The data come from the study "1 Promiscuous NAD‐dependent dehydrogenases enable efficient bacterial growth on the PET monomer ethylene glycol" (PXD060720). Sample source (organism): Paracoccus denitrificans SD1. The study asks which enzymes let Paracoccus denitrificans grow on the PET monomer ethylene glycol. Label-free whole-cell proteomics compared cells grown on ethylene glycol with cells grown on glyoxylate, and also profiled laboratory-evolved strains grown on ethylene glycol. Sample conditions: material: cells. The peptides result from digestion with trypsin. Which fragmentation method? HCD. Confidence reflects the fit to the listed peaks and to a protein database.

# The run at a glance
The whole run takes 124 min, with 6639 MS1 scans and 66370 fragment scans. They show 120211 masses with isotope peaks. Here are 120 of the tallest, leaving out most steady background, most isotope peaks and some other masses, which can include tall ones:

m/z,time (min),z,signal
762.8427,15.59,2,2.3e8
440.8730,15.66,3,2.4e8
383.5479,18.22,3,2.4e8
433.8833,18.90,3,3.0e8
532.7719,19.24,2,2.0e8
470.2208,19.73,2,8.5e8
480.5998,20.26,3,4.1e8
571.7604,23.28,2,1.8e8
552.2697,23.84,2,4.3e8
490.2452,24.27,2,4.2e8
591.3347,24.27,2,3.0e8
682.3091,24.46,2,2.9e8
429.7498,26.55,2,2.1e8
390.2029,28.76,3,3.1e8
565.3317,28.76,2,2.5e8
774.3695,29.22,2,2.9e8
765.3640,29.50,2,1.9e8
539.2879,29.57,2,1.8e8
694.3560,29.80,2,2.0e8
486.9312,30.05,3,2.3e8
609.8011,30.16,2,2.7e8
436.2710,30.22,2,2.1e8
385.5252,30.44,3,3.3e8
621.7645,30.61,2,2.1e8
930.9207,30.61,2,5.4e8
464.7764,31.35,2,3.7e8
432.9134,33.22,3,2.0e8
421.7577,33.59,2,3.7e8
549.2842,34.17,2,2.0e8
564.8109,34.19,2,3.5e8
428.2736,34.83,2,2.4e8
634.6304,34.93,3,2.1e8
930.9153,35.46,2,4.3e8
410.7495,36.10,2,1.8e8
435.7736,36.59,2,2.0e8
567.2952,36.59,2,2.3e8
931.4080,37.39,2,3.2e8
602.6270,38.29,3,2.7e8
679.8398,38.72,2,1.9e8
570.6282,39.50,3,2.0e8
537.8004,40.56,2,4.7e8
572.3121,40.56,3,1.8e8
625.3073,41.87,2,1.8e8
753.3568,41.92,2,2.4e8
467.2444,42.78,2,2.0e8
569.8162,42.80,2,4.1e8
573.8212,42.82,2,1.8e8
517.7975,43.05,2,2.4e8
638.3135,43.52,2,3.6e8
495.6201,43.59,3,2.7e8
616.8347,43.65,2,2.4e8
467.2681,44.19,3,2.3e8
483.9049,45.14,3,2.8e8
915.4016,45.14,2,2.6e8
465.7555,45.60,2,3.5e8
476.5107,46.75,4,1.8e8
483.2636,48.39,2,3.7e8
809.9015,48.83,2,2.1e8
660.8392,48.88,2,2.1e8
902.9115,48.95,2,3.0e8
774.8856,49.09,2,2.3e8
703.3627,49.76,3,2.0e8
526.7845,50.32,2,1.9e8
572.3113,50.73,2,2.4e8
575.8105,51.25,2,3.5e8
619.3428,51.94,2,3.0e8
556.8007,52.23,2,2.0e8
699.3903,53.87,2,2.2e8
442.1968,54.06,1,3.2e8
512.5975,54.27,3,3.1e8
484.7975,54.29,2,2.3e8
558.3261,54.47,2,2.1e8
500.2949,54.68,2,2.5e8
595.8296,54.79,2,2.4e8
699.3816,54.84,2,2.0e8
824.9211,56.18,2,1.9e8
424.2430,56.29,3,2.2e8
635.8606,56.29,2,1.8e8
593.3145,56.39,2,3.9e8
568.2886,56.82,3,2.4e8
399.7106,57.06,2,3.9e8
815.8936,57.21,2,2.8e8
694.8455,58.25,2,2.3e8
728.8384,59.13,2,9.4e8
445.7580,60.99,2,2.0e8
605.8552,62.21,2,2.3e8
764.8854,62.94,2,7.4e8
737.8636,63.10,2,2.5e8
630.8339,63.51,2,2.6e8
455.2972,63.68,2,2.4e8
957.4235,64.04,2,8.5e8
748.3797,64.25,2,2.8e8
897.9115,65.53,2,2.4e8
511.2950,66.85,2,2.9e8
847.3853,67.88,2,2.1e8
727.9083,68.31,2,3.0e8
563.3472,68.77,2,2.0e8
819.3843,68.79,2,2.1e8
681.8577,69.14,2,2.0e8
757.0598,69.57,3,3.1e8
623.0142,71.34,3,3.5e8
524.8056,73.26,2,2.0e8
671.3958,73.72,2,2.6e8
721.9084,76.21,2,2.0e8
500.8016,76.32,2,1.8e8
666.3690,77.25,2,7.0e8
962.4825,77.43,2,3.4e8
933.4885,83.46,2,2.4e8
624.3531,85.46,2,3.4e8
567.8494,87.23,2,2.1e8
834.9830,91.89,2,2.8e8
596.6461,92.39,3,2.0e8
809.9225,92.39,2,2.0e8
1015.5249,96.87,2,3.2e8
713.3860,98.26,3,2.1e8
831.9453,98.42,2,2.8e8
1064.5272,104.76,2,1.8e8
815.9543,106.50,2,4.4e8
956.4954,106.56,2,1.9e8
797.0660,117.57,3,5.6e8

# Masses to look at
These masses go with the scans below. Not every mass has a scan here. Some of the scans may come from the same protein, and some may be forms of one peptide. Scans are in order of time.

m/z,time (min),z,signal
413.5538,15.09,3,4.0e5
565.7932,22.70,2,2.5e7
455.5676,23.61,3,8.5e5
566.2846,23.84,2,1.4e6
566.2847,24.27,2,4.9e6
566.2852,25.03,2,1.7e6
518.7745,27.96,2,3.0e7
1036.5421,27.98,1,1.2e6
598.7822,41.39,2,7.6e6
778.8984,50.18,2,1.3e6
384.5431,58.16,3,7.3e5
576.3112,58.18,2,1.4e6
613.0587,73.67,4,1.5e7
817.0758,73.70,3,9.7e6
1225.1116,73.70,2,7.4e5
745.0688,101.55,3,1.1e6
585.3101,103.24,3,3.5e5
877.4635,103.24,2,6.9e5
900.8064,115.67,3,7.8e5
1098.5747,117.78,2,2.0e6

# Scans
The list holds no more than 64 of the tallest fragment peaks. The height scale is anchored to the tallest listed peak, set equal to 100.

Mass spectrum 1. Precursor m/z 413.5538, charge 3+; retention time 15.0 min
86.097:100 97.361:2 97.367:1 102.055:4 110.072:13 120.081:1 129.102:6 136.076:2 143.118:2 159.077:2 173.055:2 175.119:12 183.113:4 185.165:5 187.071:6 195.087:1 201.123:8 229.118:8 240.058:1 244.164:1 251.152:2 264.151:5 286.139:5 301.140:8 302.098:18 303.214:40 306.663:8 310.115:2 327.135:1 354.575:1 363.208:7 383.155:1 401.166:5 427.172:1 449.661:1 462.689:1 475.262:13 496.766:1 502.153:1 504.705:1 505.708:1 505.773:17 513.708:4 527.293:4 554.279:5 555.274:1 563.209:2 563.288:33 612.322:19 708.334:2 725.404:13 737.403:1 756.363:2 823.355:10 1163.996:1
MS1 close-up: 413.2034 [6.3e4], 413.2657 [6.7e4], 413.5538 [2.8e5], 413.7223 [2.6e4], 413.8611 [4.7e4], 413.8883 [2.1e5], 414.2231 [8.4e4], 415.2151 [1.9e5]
Candidate peptides:
- IDGEVLHGDKR (firm, 99%)
Peak labels: y_1 +R = 175.119, y_2 +K = 303.214, y_4 +GD = 475.262, y_5 +H = 612.322, y_5²⁺ = 306.663, y_6 +L = 725.404, y_6²⁺ = 363.208, y_9²⁺ +GEV = 505.773, y_10²⁺ +D = 563.288, b_2 +ID = 229.118, b_3 +G = 286.139, y_9-H2O²⁺ = 496.766, y_10-H2O²⁺ = 554.279, a_2 = 201.123, internal-GE-CO = 159.077, internal-DG = 173.055, internal-GE = 187.071, internal-HG = 195.087, internal-LH = 251.152, internal-DGE = 302.098, internal-HGD = 310.115, internal-DGEV = 401.166, imm L/I = 86.097, imm E = 102.055, imm H = 110.072

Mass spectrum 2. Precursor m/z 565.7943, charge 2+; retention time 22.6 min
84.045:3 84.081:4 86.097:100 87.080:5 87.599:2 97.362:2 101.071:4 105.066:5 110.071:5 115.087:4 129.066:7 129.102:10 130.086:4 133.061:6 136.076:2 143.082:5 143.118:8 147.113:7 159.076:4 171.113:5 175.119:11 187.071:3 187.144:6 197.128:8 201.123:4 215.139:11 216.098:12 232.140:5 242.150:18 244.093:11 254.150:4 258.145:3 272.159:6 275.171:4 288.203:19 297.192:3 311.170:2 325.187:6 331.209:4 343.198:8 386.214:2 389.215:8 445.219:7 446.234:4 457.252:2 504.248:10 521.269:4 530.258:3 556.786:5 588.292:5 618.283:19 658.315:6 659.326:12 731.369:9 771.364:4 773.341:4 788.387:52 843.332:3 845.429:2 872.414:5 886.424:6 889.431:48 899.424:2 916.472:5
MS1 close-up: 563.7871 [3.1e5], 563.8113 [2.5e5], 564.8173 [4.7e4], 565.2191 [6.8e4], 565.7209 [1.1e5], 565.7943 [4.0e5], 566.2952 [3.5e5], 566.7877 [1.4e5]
Candidate peptides:
- AGLTGLNDNQK (firm, 99%)
Peak labels: y_1 +K = 147.113, y_2 +Q = 275.171, y_3 +N = 389.215, y_4 +D = 504.248, y_5 +N = 618.283, y_6 +L = 731.369, y_7 +G = 788.387, y_8 +T = 889.431, y_8²⁺ = 445.219, b_2 +AG = 129.066, b_3 +L = 242.150, b_4 +T = 343.198, y_1-H2O = 129.102, y_1-NH3 = 130.086, y_2-NH3 = 258.145, y_7-NH3 = 771.364, y_8-NH3 = 872.414, y_10-H2O²⁺ = 521.269, b_4-H2O = 325.187, a_2 = 101.071, precursor-H2O²⁺ = 556.786, internal-GL-CO = 143.118, internal-TG = 159.076, internal-GL = 171.113, internal-LT-CO = 187.144, internal-LT-H2O = 197.128, internal-LT = 215.139, internal-GLT-H2O = 254.150, internal-GLT = 272.159, imm Q-NH3 = 84.045, imm K-NH3 = 84.081, imm L/I = 86.097
Looks chimeric with: AAVTEAMANPR, 2+, precursor 565.78. Ions: b_2 = 143.082, y_1 = 175.119, y_3 = 386.214, y_4 = 457.252, y_5 = 588.292, y_6 = 659.326

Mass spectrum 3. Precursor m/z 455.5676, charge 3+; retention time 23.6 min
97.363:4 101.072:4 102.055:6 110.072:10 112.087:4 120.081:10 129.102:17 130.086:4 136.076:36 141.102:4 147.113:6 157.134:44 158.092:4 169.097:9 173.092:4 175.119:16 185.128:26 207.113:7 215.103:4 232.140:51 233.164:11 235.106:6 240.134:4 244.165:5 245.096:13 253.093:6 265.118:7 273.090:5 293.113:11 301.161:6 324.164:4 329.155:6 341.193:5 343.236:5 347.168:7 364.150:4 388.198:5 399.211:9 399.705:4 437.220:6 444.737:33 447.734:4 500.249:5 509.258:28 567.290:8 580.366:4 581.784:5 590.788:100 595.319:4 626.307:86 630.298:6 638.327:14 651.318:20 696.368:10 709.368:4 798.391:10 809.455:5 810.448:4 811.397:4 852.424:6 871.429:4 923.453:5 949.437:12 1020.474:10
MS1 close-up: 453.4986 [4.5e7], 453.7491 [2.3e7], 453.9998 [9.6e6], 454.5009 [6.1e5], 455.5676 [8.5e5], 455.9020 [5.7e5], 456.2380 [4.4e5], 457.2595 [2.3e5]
Candidate peptides:
- IAYELQSGRDGR (firm, 99%)
Peak labels: y_1 +R = 175.119, y_2 +G = 232.140, y_3 +D = 347.168, y_6²⁺ +SGR = 324.164, y_7²⁺ +Q = 388.198, y_8²⁺ +L = 444.737, y_9²⁺ +E = 509.258, y_10²⁺ +Y = 590.788, y_11²⁺ +A = 626.307, b_2 +IA = 185.128, y_1-NH3 = 158.092, y_3-H2O = 329.155, y_6-NH3 = 630.298, y_9-H2O²⁺ = 500.249, y_10-H2O²⁺ = 581.784, a_2 = 157.134, internal-AY-CO = 207.113, internal-AY = 235.106, internal-YE-CO = 265.118, internal-YE = 293.113, internal-SGR = 301.161, internal-AYE = 364.150, imm Q = 101.072, imm E = 102.055, imm R-NH3 = 112.087, imm Y = 136.076

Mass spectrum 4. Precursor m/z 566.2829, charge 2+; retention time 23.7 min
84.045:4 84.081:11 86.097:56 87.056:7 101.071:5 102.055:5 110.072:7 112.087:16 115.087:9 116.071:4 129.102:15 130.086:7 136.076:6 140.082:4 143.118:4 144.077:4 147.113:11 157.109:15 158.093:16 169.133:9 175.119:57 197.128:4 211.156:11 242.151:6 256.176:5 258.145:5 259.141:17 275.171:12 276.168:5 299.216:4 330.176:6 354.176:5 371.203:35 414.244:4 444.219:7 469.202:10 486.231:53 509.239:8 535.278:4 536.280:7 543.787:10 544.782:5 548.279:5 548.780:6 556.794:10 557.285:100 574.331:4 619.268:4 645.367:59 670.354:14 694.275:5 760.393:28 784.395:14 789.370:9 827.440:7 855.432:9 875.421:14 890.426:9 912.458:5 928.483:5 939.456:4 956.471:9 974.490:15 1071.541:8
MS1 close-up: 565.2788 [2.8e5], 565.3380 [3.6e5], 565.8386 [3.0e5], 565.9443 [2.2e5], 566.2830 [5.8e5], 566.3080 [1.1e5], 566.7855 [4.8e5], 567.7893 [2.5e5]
Candidate peptides:
- AGLTGLNDN(deam)QK (speculative, 35%)
- AGLTGLN(deam)DNQK (speculative, 30%)
The peaks do not settle the modification site.
Peak labels for the first candidate: y_1 +K = 147.113, y_2 +Q = 275.171, y_5 +NDN(deam) = 619.268, y_7 +GL = 789.370, y_8 +T = 890.426, b_3 +AGL = 242.151, y_1-H2O = 129.102, y_1-NH3 = 130.086, y_2-NH3 = 258.145, a_2 = 101.071, precursor-H2O²⁺ = 557.285, imm Q-NH3 = 84.045, imm K-NH3 = 84.081, imm L/I = 86.097, imm N = 87.056

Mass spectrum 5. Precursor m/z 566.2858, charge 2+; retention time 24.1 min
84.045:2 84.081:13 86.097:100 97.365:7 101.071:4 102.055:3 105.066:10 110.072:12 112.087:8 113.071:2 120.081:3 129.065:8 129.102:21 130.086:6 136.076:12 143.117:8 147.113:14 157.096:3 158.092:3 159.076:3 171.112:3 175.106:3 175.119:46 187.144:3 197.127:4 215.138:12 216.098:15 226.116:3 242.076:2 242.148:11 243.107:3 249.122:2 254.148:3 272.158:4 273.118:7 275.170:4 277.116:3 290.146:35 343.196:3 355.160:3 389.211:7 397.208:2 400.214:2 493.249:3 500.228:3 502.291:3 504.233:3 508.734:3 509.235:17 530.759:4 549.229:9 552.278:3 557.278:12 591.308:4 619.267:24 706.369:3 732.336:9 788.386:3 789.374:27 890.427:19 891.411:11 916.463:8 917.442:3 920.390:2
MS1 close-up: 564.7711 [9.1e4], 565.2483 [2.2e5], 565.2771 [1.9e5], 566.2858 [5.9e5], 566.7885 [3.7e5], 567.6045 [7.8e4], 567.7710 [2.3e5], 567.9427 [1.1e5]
Relative to scan 2, the neutral mass is about 0.98 Da heavier. Recurring here: that scan's b_2, b_3, b_4, y_1, y_2 and y_3. Moved by the same mass: scan 2's y_5 to 619.267, y_6 to 732.336, y_7 to 789.374, y_8 to 890.427.
Candidate peptides:
- AGLTGLN(deam)DNQK (firm, 98%)
Peak labels: y_1 +K = 147.113, y_2 +Q = 275.170, y_3 +N = 389.211, y_4 +D = 504.233, y_5 +N(deam) = 619.267, y_6 +L = 732.336, y_7 +G = 789.374, y_8 +T = 890.427, y_10²⁺ +GL = 530.759, b_2 +AG = 129.065, b_3 +L = 242.148, b_4 +T = 343.196, b_5 +G = 400.214, y_1-H2O = 129.102, y_1-NH3 = 130.086, y_9-H2O²⁺ = 493.249, a_2 = 101.071, precursor-H2O²⁺ = 557.278, internal-GL-CO = 143.117, internal-TG = 159.076, internal-GL = 171.112, internal-LT-CO = 187.144, internal-LT-H2O = 197.127, internal-LT = 215.138, internal-NQ = 243.107, internal-GLT-H2O = 254.148, internal-GLT = 272.158, imm Q-NH3 = 84.045, imm K-NH3 = 84.081, imm L/I = 86.097

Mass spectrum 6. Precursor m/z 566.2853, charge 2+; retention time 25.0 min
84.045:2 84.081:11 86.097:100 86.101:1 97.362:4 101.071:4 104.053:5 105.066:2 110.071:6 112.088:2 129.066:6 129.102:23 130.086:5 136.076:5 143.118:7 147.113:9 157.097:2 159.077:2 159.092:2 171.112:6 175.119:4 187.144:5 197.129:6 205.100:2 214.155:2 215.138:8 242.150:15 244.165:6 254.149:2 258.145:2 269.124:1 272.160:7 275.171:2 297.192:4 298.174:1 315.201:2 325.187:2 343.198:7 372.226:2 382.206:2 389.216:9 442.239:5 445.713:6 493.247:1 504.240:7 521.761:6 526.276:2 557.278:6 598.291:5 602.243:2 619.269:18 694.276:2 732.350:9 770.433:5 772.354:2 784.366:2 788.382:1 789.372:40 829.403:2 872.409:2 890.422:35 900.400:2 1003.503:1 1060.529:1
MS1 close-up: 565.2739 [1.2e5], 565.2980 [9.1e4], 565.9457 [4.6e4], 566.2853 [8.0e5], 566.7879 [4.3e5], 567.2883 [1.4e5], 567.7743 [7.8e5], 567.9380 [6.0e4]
The same precursor as scan 5. The peaks in common include that scan's y_1, y_2, y_3, y_4, y_5, y_6, y_7 and y_8.
Candidate peptides:
- AGLTGLN(deam)DNQK (firm, 99%)
Peak labels: y_1 +K = 147.113, y_2 +Q = 275.171, y_3 +N = 389.216, y_4 +D = 504.240, y_5 +N(deam) = 619.269, y_6 +L = 732.350, y_7 +G = 789.372, y_8 +T = 890.422, y_8²⁺ = 445.713, y_9 +L = 1003.503, y_10 +G = 1060.529, b_2 +AG = 129.066, b_3 +L = 242.150, b_4 +T = 343.198, y_1-H2O = 129.102, y_1-NH3 = 130.086, y_2-NH3 = 258.145, y_5-NH3 = 602.243, y_7-NH3 = 772.354, y_8-H2O = 872.409, y_9-H2O²⁺ = 493.247, y_10-H2O²⁺ = 521.761, b_4-H2O = 325.187, b_5-H2O = 382.206, a_2 = 101.071, a_3 = 214.155, a_4 = 315.201, precursor-H2O²⁺ = 557.278, internal-GL-CO = 143.118, internal-TG = 159.077, internal-GL = 171.112, internal-LT-CO = 187.144, internal-LT-H2O = 197.129, internal-LT = 215.138, internal-GLT-H2O = 254.149, internal-GLT = 272.160, imm Q-NH3 = 84.045, imm K-NH3 = 84.081, imm L/I = 86.097

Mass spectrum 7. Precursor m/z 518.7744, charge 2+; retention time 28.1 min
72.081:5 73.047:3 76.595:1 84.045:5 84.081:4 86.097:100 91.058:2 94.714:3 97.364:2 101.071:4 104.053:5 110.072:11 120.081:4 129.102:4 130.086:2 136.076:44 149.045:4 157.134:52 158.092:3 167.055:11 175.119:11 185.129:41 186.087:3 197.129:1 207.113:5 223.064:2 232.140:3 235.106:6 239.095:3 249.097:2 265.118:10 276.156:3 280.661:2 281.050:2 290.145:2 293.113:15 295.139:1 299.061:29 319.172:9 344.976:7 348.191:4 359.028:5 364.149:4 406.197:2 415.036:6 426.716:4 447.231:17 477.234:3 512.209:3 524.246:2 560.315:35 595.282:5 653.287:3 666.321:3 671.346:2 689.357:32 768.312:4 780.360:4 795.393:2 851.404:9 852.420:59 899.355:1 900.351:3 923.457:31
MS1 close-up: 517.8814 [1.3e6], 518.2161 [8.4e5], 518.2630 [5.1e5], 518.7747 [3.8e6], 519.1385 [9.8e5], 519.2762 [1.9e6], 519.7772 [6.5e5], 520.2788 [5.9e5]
Relative to scan 3, this peptide measures about 328.15 Da lighter. Recurring here: scan 3's b_2, y_1 and y_2. Moved by the same mass, divided by the ion's charge: scan 3's y_8²⁺ to 280.661 (y_5²⁺ here), y_10²⁺ to 426.716 (y_7²⁺ here).
Candidate peptides:
- IAYELQSGR (firm, 99%)
Peak labels: y_1 +R = 175.119, y_2 +G = 232.140, y_3 +S = 319.172, y_4 +Q = 447.231, y_5 +L = 560.315, y_5²⁺ = 280.661, y_6 +E = 689.357, y_7 +Y = 852.420, y_7²⁺ = 426.716, y_8 +A = 923.457, b_2 +IA = 185.129, b_3 +Y = 348.191, b_4 +E = 477.234, y_1-NH3 = 158.092, y_6-H2O = 671.346, a_2 = 157.134, internal-AY-CO = 207.113, internal-AY = 235.106, internal-YE-CO = 265.118, internal-YE = 293.113, internal-AYE = 364.149, internal-YEL = 406.197, imm E-H2O = 84.045, imm L/I = 86.097, imm Q = 101.071, imm Y = 136.076

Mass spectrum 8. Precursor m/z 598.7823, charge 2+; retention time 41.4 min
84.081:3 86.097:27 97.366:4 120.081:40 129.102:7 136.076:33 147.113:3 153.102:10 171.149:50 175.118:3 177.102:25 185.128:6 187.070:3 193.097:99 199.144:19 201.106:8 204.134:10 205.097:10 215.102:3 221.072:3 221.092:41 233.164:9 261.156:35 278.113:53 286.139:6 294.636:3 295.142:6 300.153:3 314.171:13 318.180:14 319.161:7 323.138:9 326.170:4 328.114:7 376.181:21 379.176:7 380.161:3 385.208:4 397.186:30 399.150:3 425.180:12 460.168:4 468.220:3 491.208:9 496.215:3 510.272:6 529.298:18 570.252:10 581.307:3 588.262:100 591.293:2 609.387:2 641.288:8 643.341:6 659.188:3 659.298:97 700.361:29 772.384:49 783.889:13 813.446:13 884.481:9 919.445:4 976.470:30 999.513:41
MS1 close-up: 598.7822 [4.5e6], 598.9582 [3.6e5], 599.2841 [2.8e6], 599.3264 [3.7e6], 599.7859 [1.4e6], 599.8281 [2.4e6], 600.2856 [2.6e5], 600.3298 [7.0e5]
Candidate peptides:
- GYGFIAPDDGGK (firm, 99%)
Peak labels: y_1 +K = 147.113, y_2 +G = 204.134, y_3 +G = 261.156, y_4 +D = 376.181, y_5 +D = 491.208, y_6 +P = 588.262, y_6²⁺ = 294.636, y_7 +A = 659.298, y_8 +I = 772.384, y_9 +F = 919.445, y_10 +G = 976.470, b_2 +GY = 221.092, b_3 +G = 278.113, b_4 +F = 425.180, y_1-H2O = 129.102, y_6-H2O = 570.252, y_7-H2O = 641.288, b_6-H2O = 591.293, a_2 = 193.097, a_4 = 397.186, internal-GF-CO = 177.102, internal-IA = 185.128, internal-GF = 205.097, internal-GFI = 318.180, internal-PDD = 328.114, internal-APDD = 399.150, imm K-NH3 = 84.081, imm L/I = 86.097, imm F = 120.081, imm Y = 136.076

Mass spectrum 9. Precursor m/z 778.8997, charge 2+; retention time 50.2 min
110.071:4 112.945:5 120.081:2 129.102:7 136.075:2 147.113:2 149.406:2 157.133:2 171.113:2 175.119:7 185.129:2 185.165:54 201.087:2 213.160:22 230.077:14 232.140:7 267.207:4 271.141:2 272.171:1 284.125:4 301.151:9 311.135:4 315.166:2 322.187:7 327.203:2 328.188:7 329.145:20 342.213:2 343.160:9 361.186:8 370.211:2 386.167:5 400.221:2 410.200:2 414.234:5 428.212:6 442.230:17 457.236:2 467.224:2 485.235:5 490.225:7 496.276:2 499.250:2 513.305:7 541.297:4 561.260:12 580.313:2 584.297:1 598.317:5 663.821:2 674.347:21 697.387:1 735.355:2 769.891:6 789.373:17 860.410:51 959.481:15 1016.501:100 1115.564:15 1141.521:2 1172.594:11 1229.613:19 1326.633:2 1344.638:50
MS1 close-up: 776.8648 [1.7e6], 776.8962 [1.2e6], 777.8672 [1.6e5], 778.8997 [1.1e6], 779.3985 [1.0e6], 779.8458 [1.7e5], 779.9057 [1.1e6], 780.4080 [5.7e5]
Candidate peptides:
- IVDGGVGVADIAEEGR (firm, 99%)
Peak labels: y_1 +R = 175.119, y_2 +G = 232.140, y_3 +E = 361.186, y_4 +E = 490.225, y_5 +A = 561.260, y_6 +I = 674.347, y_7 +D = 789.373, y_8 +A = 860.410, y_9 +V = 959.481, y_10 +G = 1016.501, y_11 +V = 1115.564, y_12 +G = 1172.594, y_13 +G = 1229.613, y_14 +D = 1344.638, b_2 +IV = 213.160, b_3 +D = 328.188, b_5 +GG = 442.230, b_6 +V = 541.297, b_7 +G = 598.317, b_8 +V = 697.387, y_14-H2O = 1326.633, y_14-H2O²⁺ = 663.821, b_7-H2O = 580.313, a_2 = 185.165, a_5 = 414.234, a_6 = 513.305, precursor-H2O²⁺ = 769.891, internal-IA-CO = 157.133, internal-VA = 171.113, internal-IA = 185.129, internal-AE = 201.087, internal-DGG = 230.077, internal-GGVG = 271.141, internal-VGVA = 327.203, internal-VDGG = 329.145, internal-GVAD = 343.160

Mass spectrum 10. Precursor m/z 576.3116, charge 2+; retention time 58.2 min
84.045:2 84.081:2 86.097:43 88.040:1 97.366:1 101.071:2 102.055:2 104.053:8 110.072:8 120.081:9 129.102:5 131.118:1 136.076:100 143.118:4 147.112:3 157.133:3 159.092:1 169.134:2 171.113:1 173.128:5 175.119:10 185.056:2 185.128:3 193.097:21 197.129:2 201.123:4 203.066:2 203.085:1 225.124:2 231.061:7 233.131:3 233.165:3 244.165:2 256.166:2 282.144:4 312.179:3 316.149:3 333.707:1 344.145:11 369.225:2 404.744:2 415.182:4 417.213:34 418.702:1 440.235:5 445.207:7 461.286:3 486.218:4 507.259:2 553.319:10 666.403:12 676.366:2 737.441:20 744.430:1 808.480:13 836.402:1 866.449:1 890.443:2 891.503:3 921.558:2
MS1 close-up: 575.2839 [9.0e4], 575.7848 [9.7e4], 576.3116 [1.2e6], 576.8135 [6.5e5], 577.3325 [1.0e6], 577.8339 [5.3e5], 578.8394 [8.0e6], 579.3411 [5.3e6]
Candidate peptides:
- DDLAALLQHR (firm, 99%)
Peak labels: y_1 +R = 175.119, y_2 +H = 312.179, y_3 +Q = 440.235, y_4 +L = 553.319, y_5 +L = 666.403, y_5²⁺ = 333.707, y_6 +A = 737.441, y_6²⁺ = 369.225, y_7 +A = 808.480, y_7²⁺ = 404.744, y_8 +L = 921.558, y_8²⁺ = 461.286, b_2 +DD = 231.061, b_3 +L = 344.145, b_4 +A = 415.182, b_5 +A = 486.218, a_1 = 88.040, a_2 = 203.066, a_3 = 316.149, internal-LAA = 256.166, imm Q-NH3 = 84.045, imm L/I = 86.097, imm Q = 101.071, imm H = 110.072

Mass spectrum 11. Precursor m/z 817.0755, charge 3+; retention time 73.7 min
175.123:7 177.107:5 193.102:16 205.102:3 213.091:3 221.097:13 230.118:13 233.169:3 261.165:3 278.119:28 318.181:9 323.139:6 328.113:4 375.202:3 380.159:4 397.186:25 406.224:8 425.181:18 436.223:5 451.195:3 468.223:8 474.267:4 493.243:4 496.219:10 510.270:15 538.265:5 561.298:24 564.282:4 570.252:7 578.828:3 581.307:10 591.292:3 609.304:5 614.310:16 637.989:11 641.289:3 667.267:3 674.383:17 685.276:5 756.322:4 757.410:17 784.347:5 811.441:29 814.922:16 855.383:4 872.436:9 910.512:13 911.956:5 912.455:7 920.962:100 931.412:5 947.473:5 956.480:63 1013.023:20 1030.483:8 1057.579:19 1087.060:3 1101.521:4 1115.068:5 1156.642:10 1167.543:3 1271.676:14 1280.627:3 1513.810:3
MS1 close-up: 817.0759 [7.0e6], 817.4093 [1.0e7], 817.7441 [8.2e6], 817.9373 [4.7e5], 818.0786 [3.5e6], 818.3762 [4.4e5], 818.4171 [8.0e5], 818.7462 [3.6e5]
Relative to scan 8, this peptide measures about 1252.65 Da heavier. Shared peaks include scan 8's b_4. Moved by the same mass, divided by the ion's charge: that scan's y_3 to 1513.810 (y_14 here), y_6²⁺ to 920.962 (y_17²⁺ here).
Candidate peptides:
- GYGFIAPDDGGKDVFVHISAVER (firm, 99%)
Peak labels: y_4 = 474.267, y_5 +S = 561.298, y_6 +I = 674.383, y_7 +H = 811.441, y_7²⁺ = 406.224, y_8 +V = 910.512, y_9 +F = 1057.579, y_10 +V = 1156.642, y_10²⁺ = 578.828, y_11 +D = 1271.676, y_14 +GGK = 1513.810, y_14²⁺ = 757.410, y_15²⁺ +D = 814.922, y_16²⁺ +D = 872.436, y_17²⁺ +P = 920.962, y_18²⁺ +A = 956.480, y_19²⁺ +I = 1013.023, y_21²⁺ +GF = 1115.068, b_4 = 425.181, b_5 +I = 538.265, b_6 +A = 609.304, y_17-H2O²⁺ = 911.956, y_17-NH3²⁺ = 912.455, y_18-H2O²⁺ = 947.473, b_6-H2O = 591.292, a_4 = 397.186, a_5 = 510.270, a_6 = 581.307, internal-GFI = 318.181, internal-PDD = 328.113, internal-PDDGGK = 570.252

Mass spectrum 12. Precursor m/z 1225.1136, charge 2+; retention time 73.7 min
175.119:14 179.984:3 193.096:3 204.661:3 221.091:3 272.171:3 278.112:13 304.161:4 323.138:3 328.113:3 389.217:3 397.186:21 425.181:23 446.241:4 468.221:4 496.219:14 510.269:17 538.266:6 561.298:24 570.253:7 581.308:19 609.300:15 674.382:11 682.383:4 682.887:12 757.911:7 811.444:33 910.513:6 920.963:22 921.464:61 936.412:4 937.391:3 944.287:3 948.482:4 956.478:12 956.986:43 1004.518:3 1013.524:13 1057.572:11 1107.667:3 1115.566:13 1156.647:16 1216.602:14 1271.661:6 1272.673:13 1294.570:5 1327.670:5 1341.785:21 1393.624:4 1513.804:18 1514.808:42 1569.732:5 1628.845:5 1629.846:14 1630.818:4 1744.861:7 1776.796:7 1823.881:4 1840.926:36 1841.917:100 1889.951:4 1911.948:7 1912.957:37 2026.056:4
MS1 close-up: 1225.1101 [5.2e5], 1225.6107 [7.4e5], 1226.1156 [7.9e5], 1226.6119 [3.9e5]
The same neutral mass as scan 11, in a different charge state and at about the same time. The peaks in common include scan 11's y_7, y_8, y_9, y_10, y_11, y_14, y_17²⁺ and y_18²⁺.
Candidate peptides:
- GYGFIAPDDGGKDVFVHISAVER (firm, 99%)
Peak labels: y_1 +R = 175.119, y_2 +E = 304.161, y_5 +SAV = 561.298, y_6 +I = 674.382, y_7 +H = 811.444, y_8 +V = 910.513, y_9 +F = 1057.572, y_10 +V = 1156.647, y_11 +D = 1271.661, y_14 +GGK = 1513.804, y_15 +D = 1628.845, y_17 +PD = 1840.926, y_17²⁺ = 920.963, y_18 +A = 1911.948, y_18²⁺ = 956.478, b_2 +GY = 221.091, b_3 +G = 278.112, b_4 +F = 425.181, b_5 +I = 538.266, b_6 +A = 609.300, b_9 +PDD = 936.412, y_17-NH3 = 1823.881, y_19-NH3²⁺ = 1004.518, a_2 = 193.096, a_4 = 397.186, a_5 = 510.269, a_6 = 581.308, precursor-NH3²⁺ = 1216.602, internal-PDD = 328.113, internal-GFIA = 389.217, internal-PDDGGK = 570.253

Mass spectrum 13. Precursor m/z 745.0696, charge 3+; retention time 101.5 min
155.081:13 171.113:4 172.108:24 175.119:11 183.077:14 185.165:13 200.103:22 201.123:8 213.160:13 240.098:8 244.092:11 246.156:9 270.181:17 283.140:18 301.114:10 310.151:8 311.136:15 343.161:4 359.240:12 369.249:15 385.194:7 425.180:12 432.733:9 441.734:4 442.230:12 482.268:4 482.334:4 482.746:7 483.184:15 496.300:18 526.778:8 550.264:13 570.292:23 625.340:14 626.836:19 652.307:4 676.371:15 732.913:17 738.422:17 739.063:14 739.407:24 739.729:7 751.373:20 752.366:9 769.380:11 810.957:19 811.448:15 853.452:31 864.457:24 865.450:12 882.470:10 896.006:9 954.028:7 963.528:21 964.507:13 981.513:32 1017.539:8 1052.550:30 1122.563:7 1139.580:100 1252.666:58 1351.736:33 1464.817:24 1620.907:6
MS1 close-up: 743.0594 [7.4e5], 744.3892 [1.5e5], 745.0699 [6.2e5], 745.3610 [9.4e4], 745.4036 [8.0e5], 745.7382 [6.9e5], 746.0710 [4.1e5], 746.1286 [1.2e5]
Candidate peptides:
- QAGAN(deam)GIGVIVISAQDLEHLAR (firm, 98%)
Peak labels: y_1 +R = 175.119, y_2 +A = 246.156, y_3 +L = 359.240, y_4 +H = 496.300, y_5 +E = 625.340, y_6 +L = 738.422, y_7 +D = 853.452, y_8 +Q = 981.513, y_9 +A = 1052.550, y_9²⁺ = 526.778, y_10 +S = 1139.580, y_10²⁺ = 570.292, y_11²⁺ +I = 626.836, y_12 +V = 1351.736, y_12²⁺ = 676.371, y_13 +I = 1464.817, y_13²⁺ = 732.913, y_15 +GV = 1620.907, y_15²⁺ = 810.957, y_17²⁺ +GI = 896.006, b_2 +QA = 200.103, b_9 = 769.380, b_10 +I = 882.470, y_8-NH3²⁺ = 482.746, y_10-NH3 = 1122.563, b_2-NH3 = 183.077, b_3-NH3 = 240.098, b_4-H2O = 310.151, b_4-NH3 = 311.136, b_5-H2O = 425.180, b_6-NH3 = 483.184, b_8-H2O = 652.307, b_9-H2O = 751.373, b_9-NH3 = 752.366, b_10-H2O = 864.457, b_10-NH3 = 865.450, b_11-H2O = 963.528, b_11-NH3 = 964.507, a_2 = 172.108, precursor-H2O³⁺ = 739.063, internal-GI = 171.113, internal-VI-CO = 185.165, internal-IS = 201.123, internal-VI = 213.160, internal-QD = 244.092, internal-IGV = 270.181, internal-GAN(deam)G = 301.114, internal-N(deam)GIG = 343.161, internal-GVIV = 369.249

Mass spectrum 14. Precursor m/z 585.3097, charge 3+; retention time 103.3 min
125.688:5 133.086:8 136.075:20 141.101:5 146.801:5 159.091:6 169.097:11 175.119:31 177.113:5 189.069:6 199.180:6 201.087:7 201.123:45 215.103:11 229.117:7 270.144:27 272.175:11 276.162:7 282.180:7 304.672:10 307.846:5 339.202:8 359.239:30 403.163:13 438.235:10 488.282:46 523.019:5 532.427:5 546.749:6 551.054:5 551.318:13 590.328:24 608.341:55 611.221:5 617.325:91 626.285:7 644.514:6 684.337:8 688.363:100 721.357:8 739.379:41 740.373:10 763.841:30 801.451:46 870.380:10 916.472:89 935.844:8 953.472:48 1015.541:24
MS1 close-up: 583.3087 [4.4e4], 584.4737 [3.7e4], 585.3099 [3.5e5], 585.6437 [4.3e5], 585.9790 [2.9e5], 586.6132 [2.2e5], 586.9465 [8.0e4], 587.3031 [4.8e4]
Candidate peptides:
- PATPALGMVDLAEEALR (firm, 99%)
Peak labels: y_1 +R = 175.119, y_3 +AL = 359.239, y_4 +E = 488.282, y_5 +E = 617.325, y_6 +A = 688.363, y_7 +L = 801.451, y_8 +D = 916.472, y_9 +V = 1015.541, b_2 +PA = 169.097, b_3 +T = 270.144, b_5 +PA = 438.235, b_6 +L = 551.318, b_7 +G = 608.341, b_8 +M = 739.379, b_10 +VD = 953.472, b_7-H2O = 590.328, a_2 = 141.101, internal-GM = 189.069, internal-AE = 201.087, internal-DL-CO = 201.123, internal-VD = 215.103, internal-DL = 229.117, internal-PAL = 282.180, internal-PALG = 339.202, internal-GMVD = 403.163

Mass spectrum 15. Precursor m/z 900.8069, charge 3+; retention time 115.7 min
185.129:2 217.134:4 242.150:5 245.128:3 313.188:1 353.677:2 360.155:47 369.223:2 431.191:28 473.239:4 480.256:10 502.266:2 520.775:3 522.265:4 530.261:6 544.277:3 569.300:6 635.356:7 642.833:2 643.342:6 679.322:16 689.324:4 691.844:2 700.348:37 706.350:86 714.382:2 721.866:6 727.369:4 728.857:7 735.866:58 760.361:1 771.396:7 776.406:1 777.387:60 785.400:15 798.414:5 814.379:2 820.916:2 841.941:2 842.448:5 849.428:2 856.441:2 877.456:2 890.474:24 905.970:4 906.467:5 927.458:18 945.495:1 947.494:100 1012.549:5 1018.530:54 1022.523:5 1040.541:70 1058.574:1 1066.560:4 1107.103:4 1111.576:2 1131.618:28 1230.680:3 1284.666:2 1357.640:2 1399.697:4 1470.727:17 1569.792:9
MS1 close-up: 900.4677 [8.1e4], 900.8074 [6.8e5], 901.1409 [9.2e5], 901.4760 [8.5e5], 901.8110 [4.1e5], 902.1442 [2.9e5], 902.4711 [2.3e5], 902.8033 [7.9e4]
Candidate peptides:
- LGVDHLYELPFDAVLAGLAPESFAR (firm, 99%)
Peak labels: y_4 = 480.256, y_6 +PE = 706.350, y_6²⁺ = 353.677, y_7 +A = 777.387, y_8 +L = 890.474, y_9 +G = 947.494, y_10 +A = 1018.530, y_11 +L = 1131.618, y_12 +V = 1230.680, b_5 = 522.265, b_6 +L = 635.356, b_7 +Y = 798.414, b_8 +E = 927.458, b_9 +L = 1040.541, b_9²⁺ = 520.775, b_10²⁺ +P = 569.300, b_11 +F = 1284.666, b_11²⁺ = 642.833, b_12 +D = 1399.697, b_12²⁺ = 700.348, b_13 +A = 1470.727, b_13²⁺ = 735.866, b_14 +V = 1569.792, b_14²⁺ = 785.400, b_15²⁺ +L = 841.941, b_16²⁺ +A = 877.456, b_17²⁺ +G = 905.970, y_6-NH3 = 689.324, y_7-NH3 = 760.361, b_9-H2O = 1022.523, a_9 = 1012.549, internal-LA = 185.129, internal-PF-CO = 217.134, internal-LAG = 242.150, internal-PF = 245.128, internal-AGLA = 313.188, internal-PFD = 360.155, internal-PFDA = 431.191, internal-LPFD = 473.239, internal-PFDAV = 530.261, internal-PFDAVL = 643.342, b_17²⁺ 13C = 906.467

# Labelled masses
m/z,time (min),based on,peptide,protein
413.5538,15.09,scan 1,IDGEVLHGDKR,Riboflavin biosynthesis protein (A1B885)
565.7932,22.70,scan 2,AGLTGLNDNQK,Cold-shock DNA-binding protein family (A1B0M1)
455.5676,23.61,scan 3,IAYELQSGRDGR,Cold-shock DNA-binding protein family (A1B0M1)
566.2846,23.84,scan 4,AGLTGLNDN(deam)QK (only a guess),"Cold-shock DNA-binding protein family (A1B0M1), if the peptide is right"
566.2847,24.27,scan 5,AGLTGLN(deam)DNQK,Cold-shock DNA-binding protein family (A1B0M1)
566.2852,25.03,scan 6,AGLTGLN(deam)DNQK,Cold-shock DNA-binding protein family (A1B0M1)
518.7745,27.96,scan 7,IAYELQSGR,Cold-shock DNA-binding protein family (A1B0M1)
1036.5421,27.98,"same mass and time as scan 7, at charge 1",IAYELQSGR,Cold-shock DNA-binding protein family (A1B0M1)
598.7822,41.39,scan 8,GYGFIAPDDGGK,Cold-shock DNA-binding protein family (A1B0M1)
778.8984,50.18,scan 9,IVDGGVGVADIAEEGR,"Sigma54 specific transcriptional regulator, Fis family (A1AYJ4)"
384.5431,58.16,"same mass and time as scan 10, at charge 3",DDLAALLQHR,"Sigma54 specific transcriptional regulator, Fis family (A1AYJ4)"
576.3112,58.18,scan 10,DDLAALLQHR,"Sigma54 specific transcriptional regulator, Fis family (A1AYJ4)"
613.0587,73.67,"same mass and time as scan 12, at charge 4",GYGFIAPDDGGKDVFVHISAVER,Cold-shock DNA-binding protein family (A1B0M1)
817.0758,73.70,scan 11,GYGFIAPDDGGKDVFVHISAVER,Cold-shock DNA-binding protein family (A1B0M1)
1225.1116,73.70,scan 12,GYGFIAPDDGGKDVFVHISAVER,Cold-shock DNA-binding protein family (A1B0M1)
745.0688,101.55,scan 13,QAGAN(deam)GIGVIVISAQDLEHLAR,"Sigma54 specific transcriptional regulator, Fis family (A1AYJ4)"
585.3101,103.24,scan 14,PATPALGMVDLAEEALR,"Sigma54 specific transcriptional regulator, Fis family (A1AYJ4)"
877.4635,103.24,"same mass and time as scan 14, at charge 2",PATPALGMVDLAEEALR,"Sigma54 specific transcriptional regulator, Fis family (A1AYJ4)"
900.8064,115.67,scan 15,LGVDHLYELPFDAVLAGLAPESFAR,Riboflavin biosynthesis protein (A1B885)
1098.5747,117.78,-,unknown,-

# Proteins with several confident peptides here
- Scans 1 and 15: 2 peptides of Riboflavin biosynthesis protein (Pden_3662, A1B885). These scans cover residues 81-105 and 187-197 of its 309 residues.
- Scans 2, 3, 5, 6, 7, 8, 11 and 12: 5 peptides of Cold-shock DNA-binding protein family (Pden_0954, A1B0M1). These scans cover residues 14-59 of its 68 residues. Scan 4 may belong here too.
- Scans 9, 10, 13 and 14: 4 peptides of Sigma54 specific transcriptional regulator, Fis family (Pden_0224, A1AYJ4). These scans cover residues 226-241, 323-339, 401-410 and 443-464 of its 617 residues.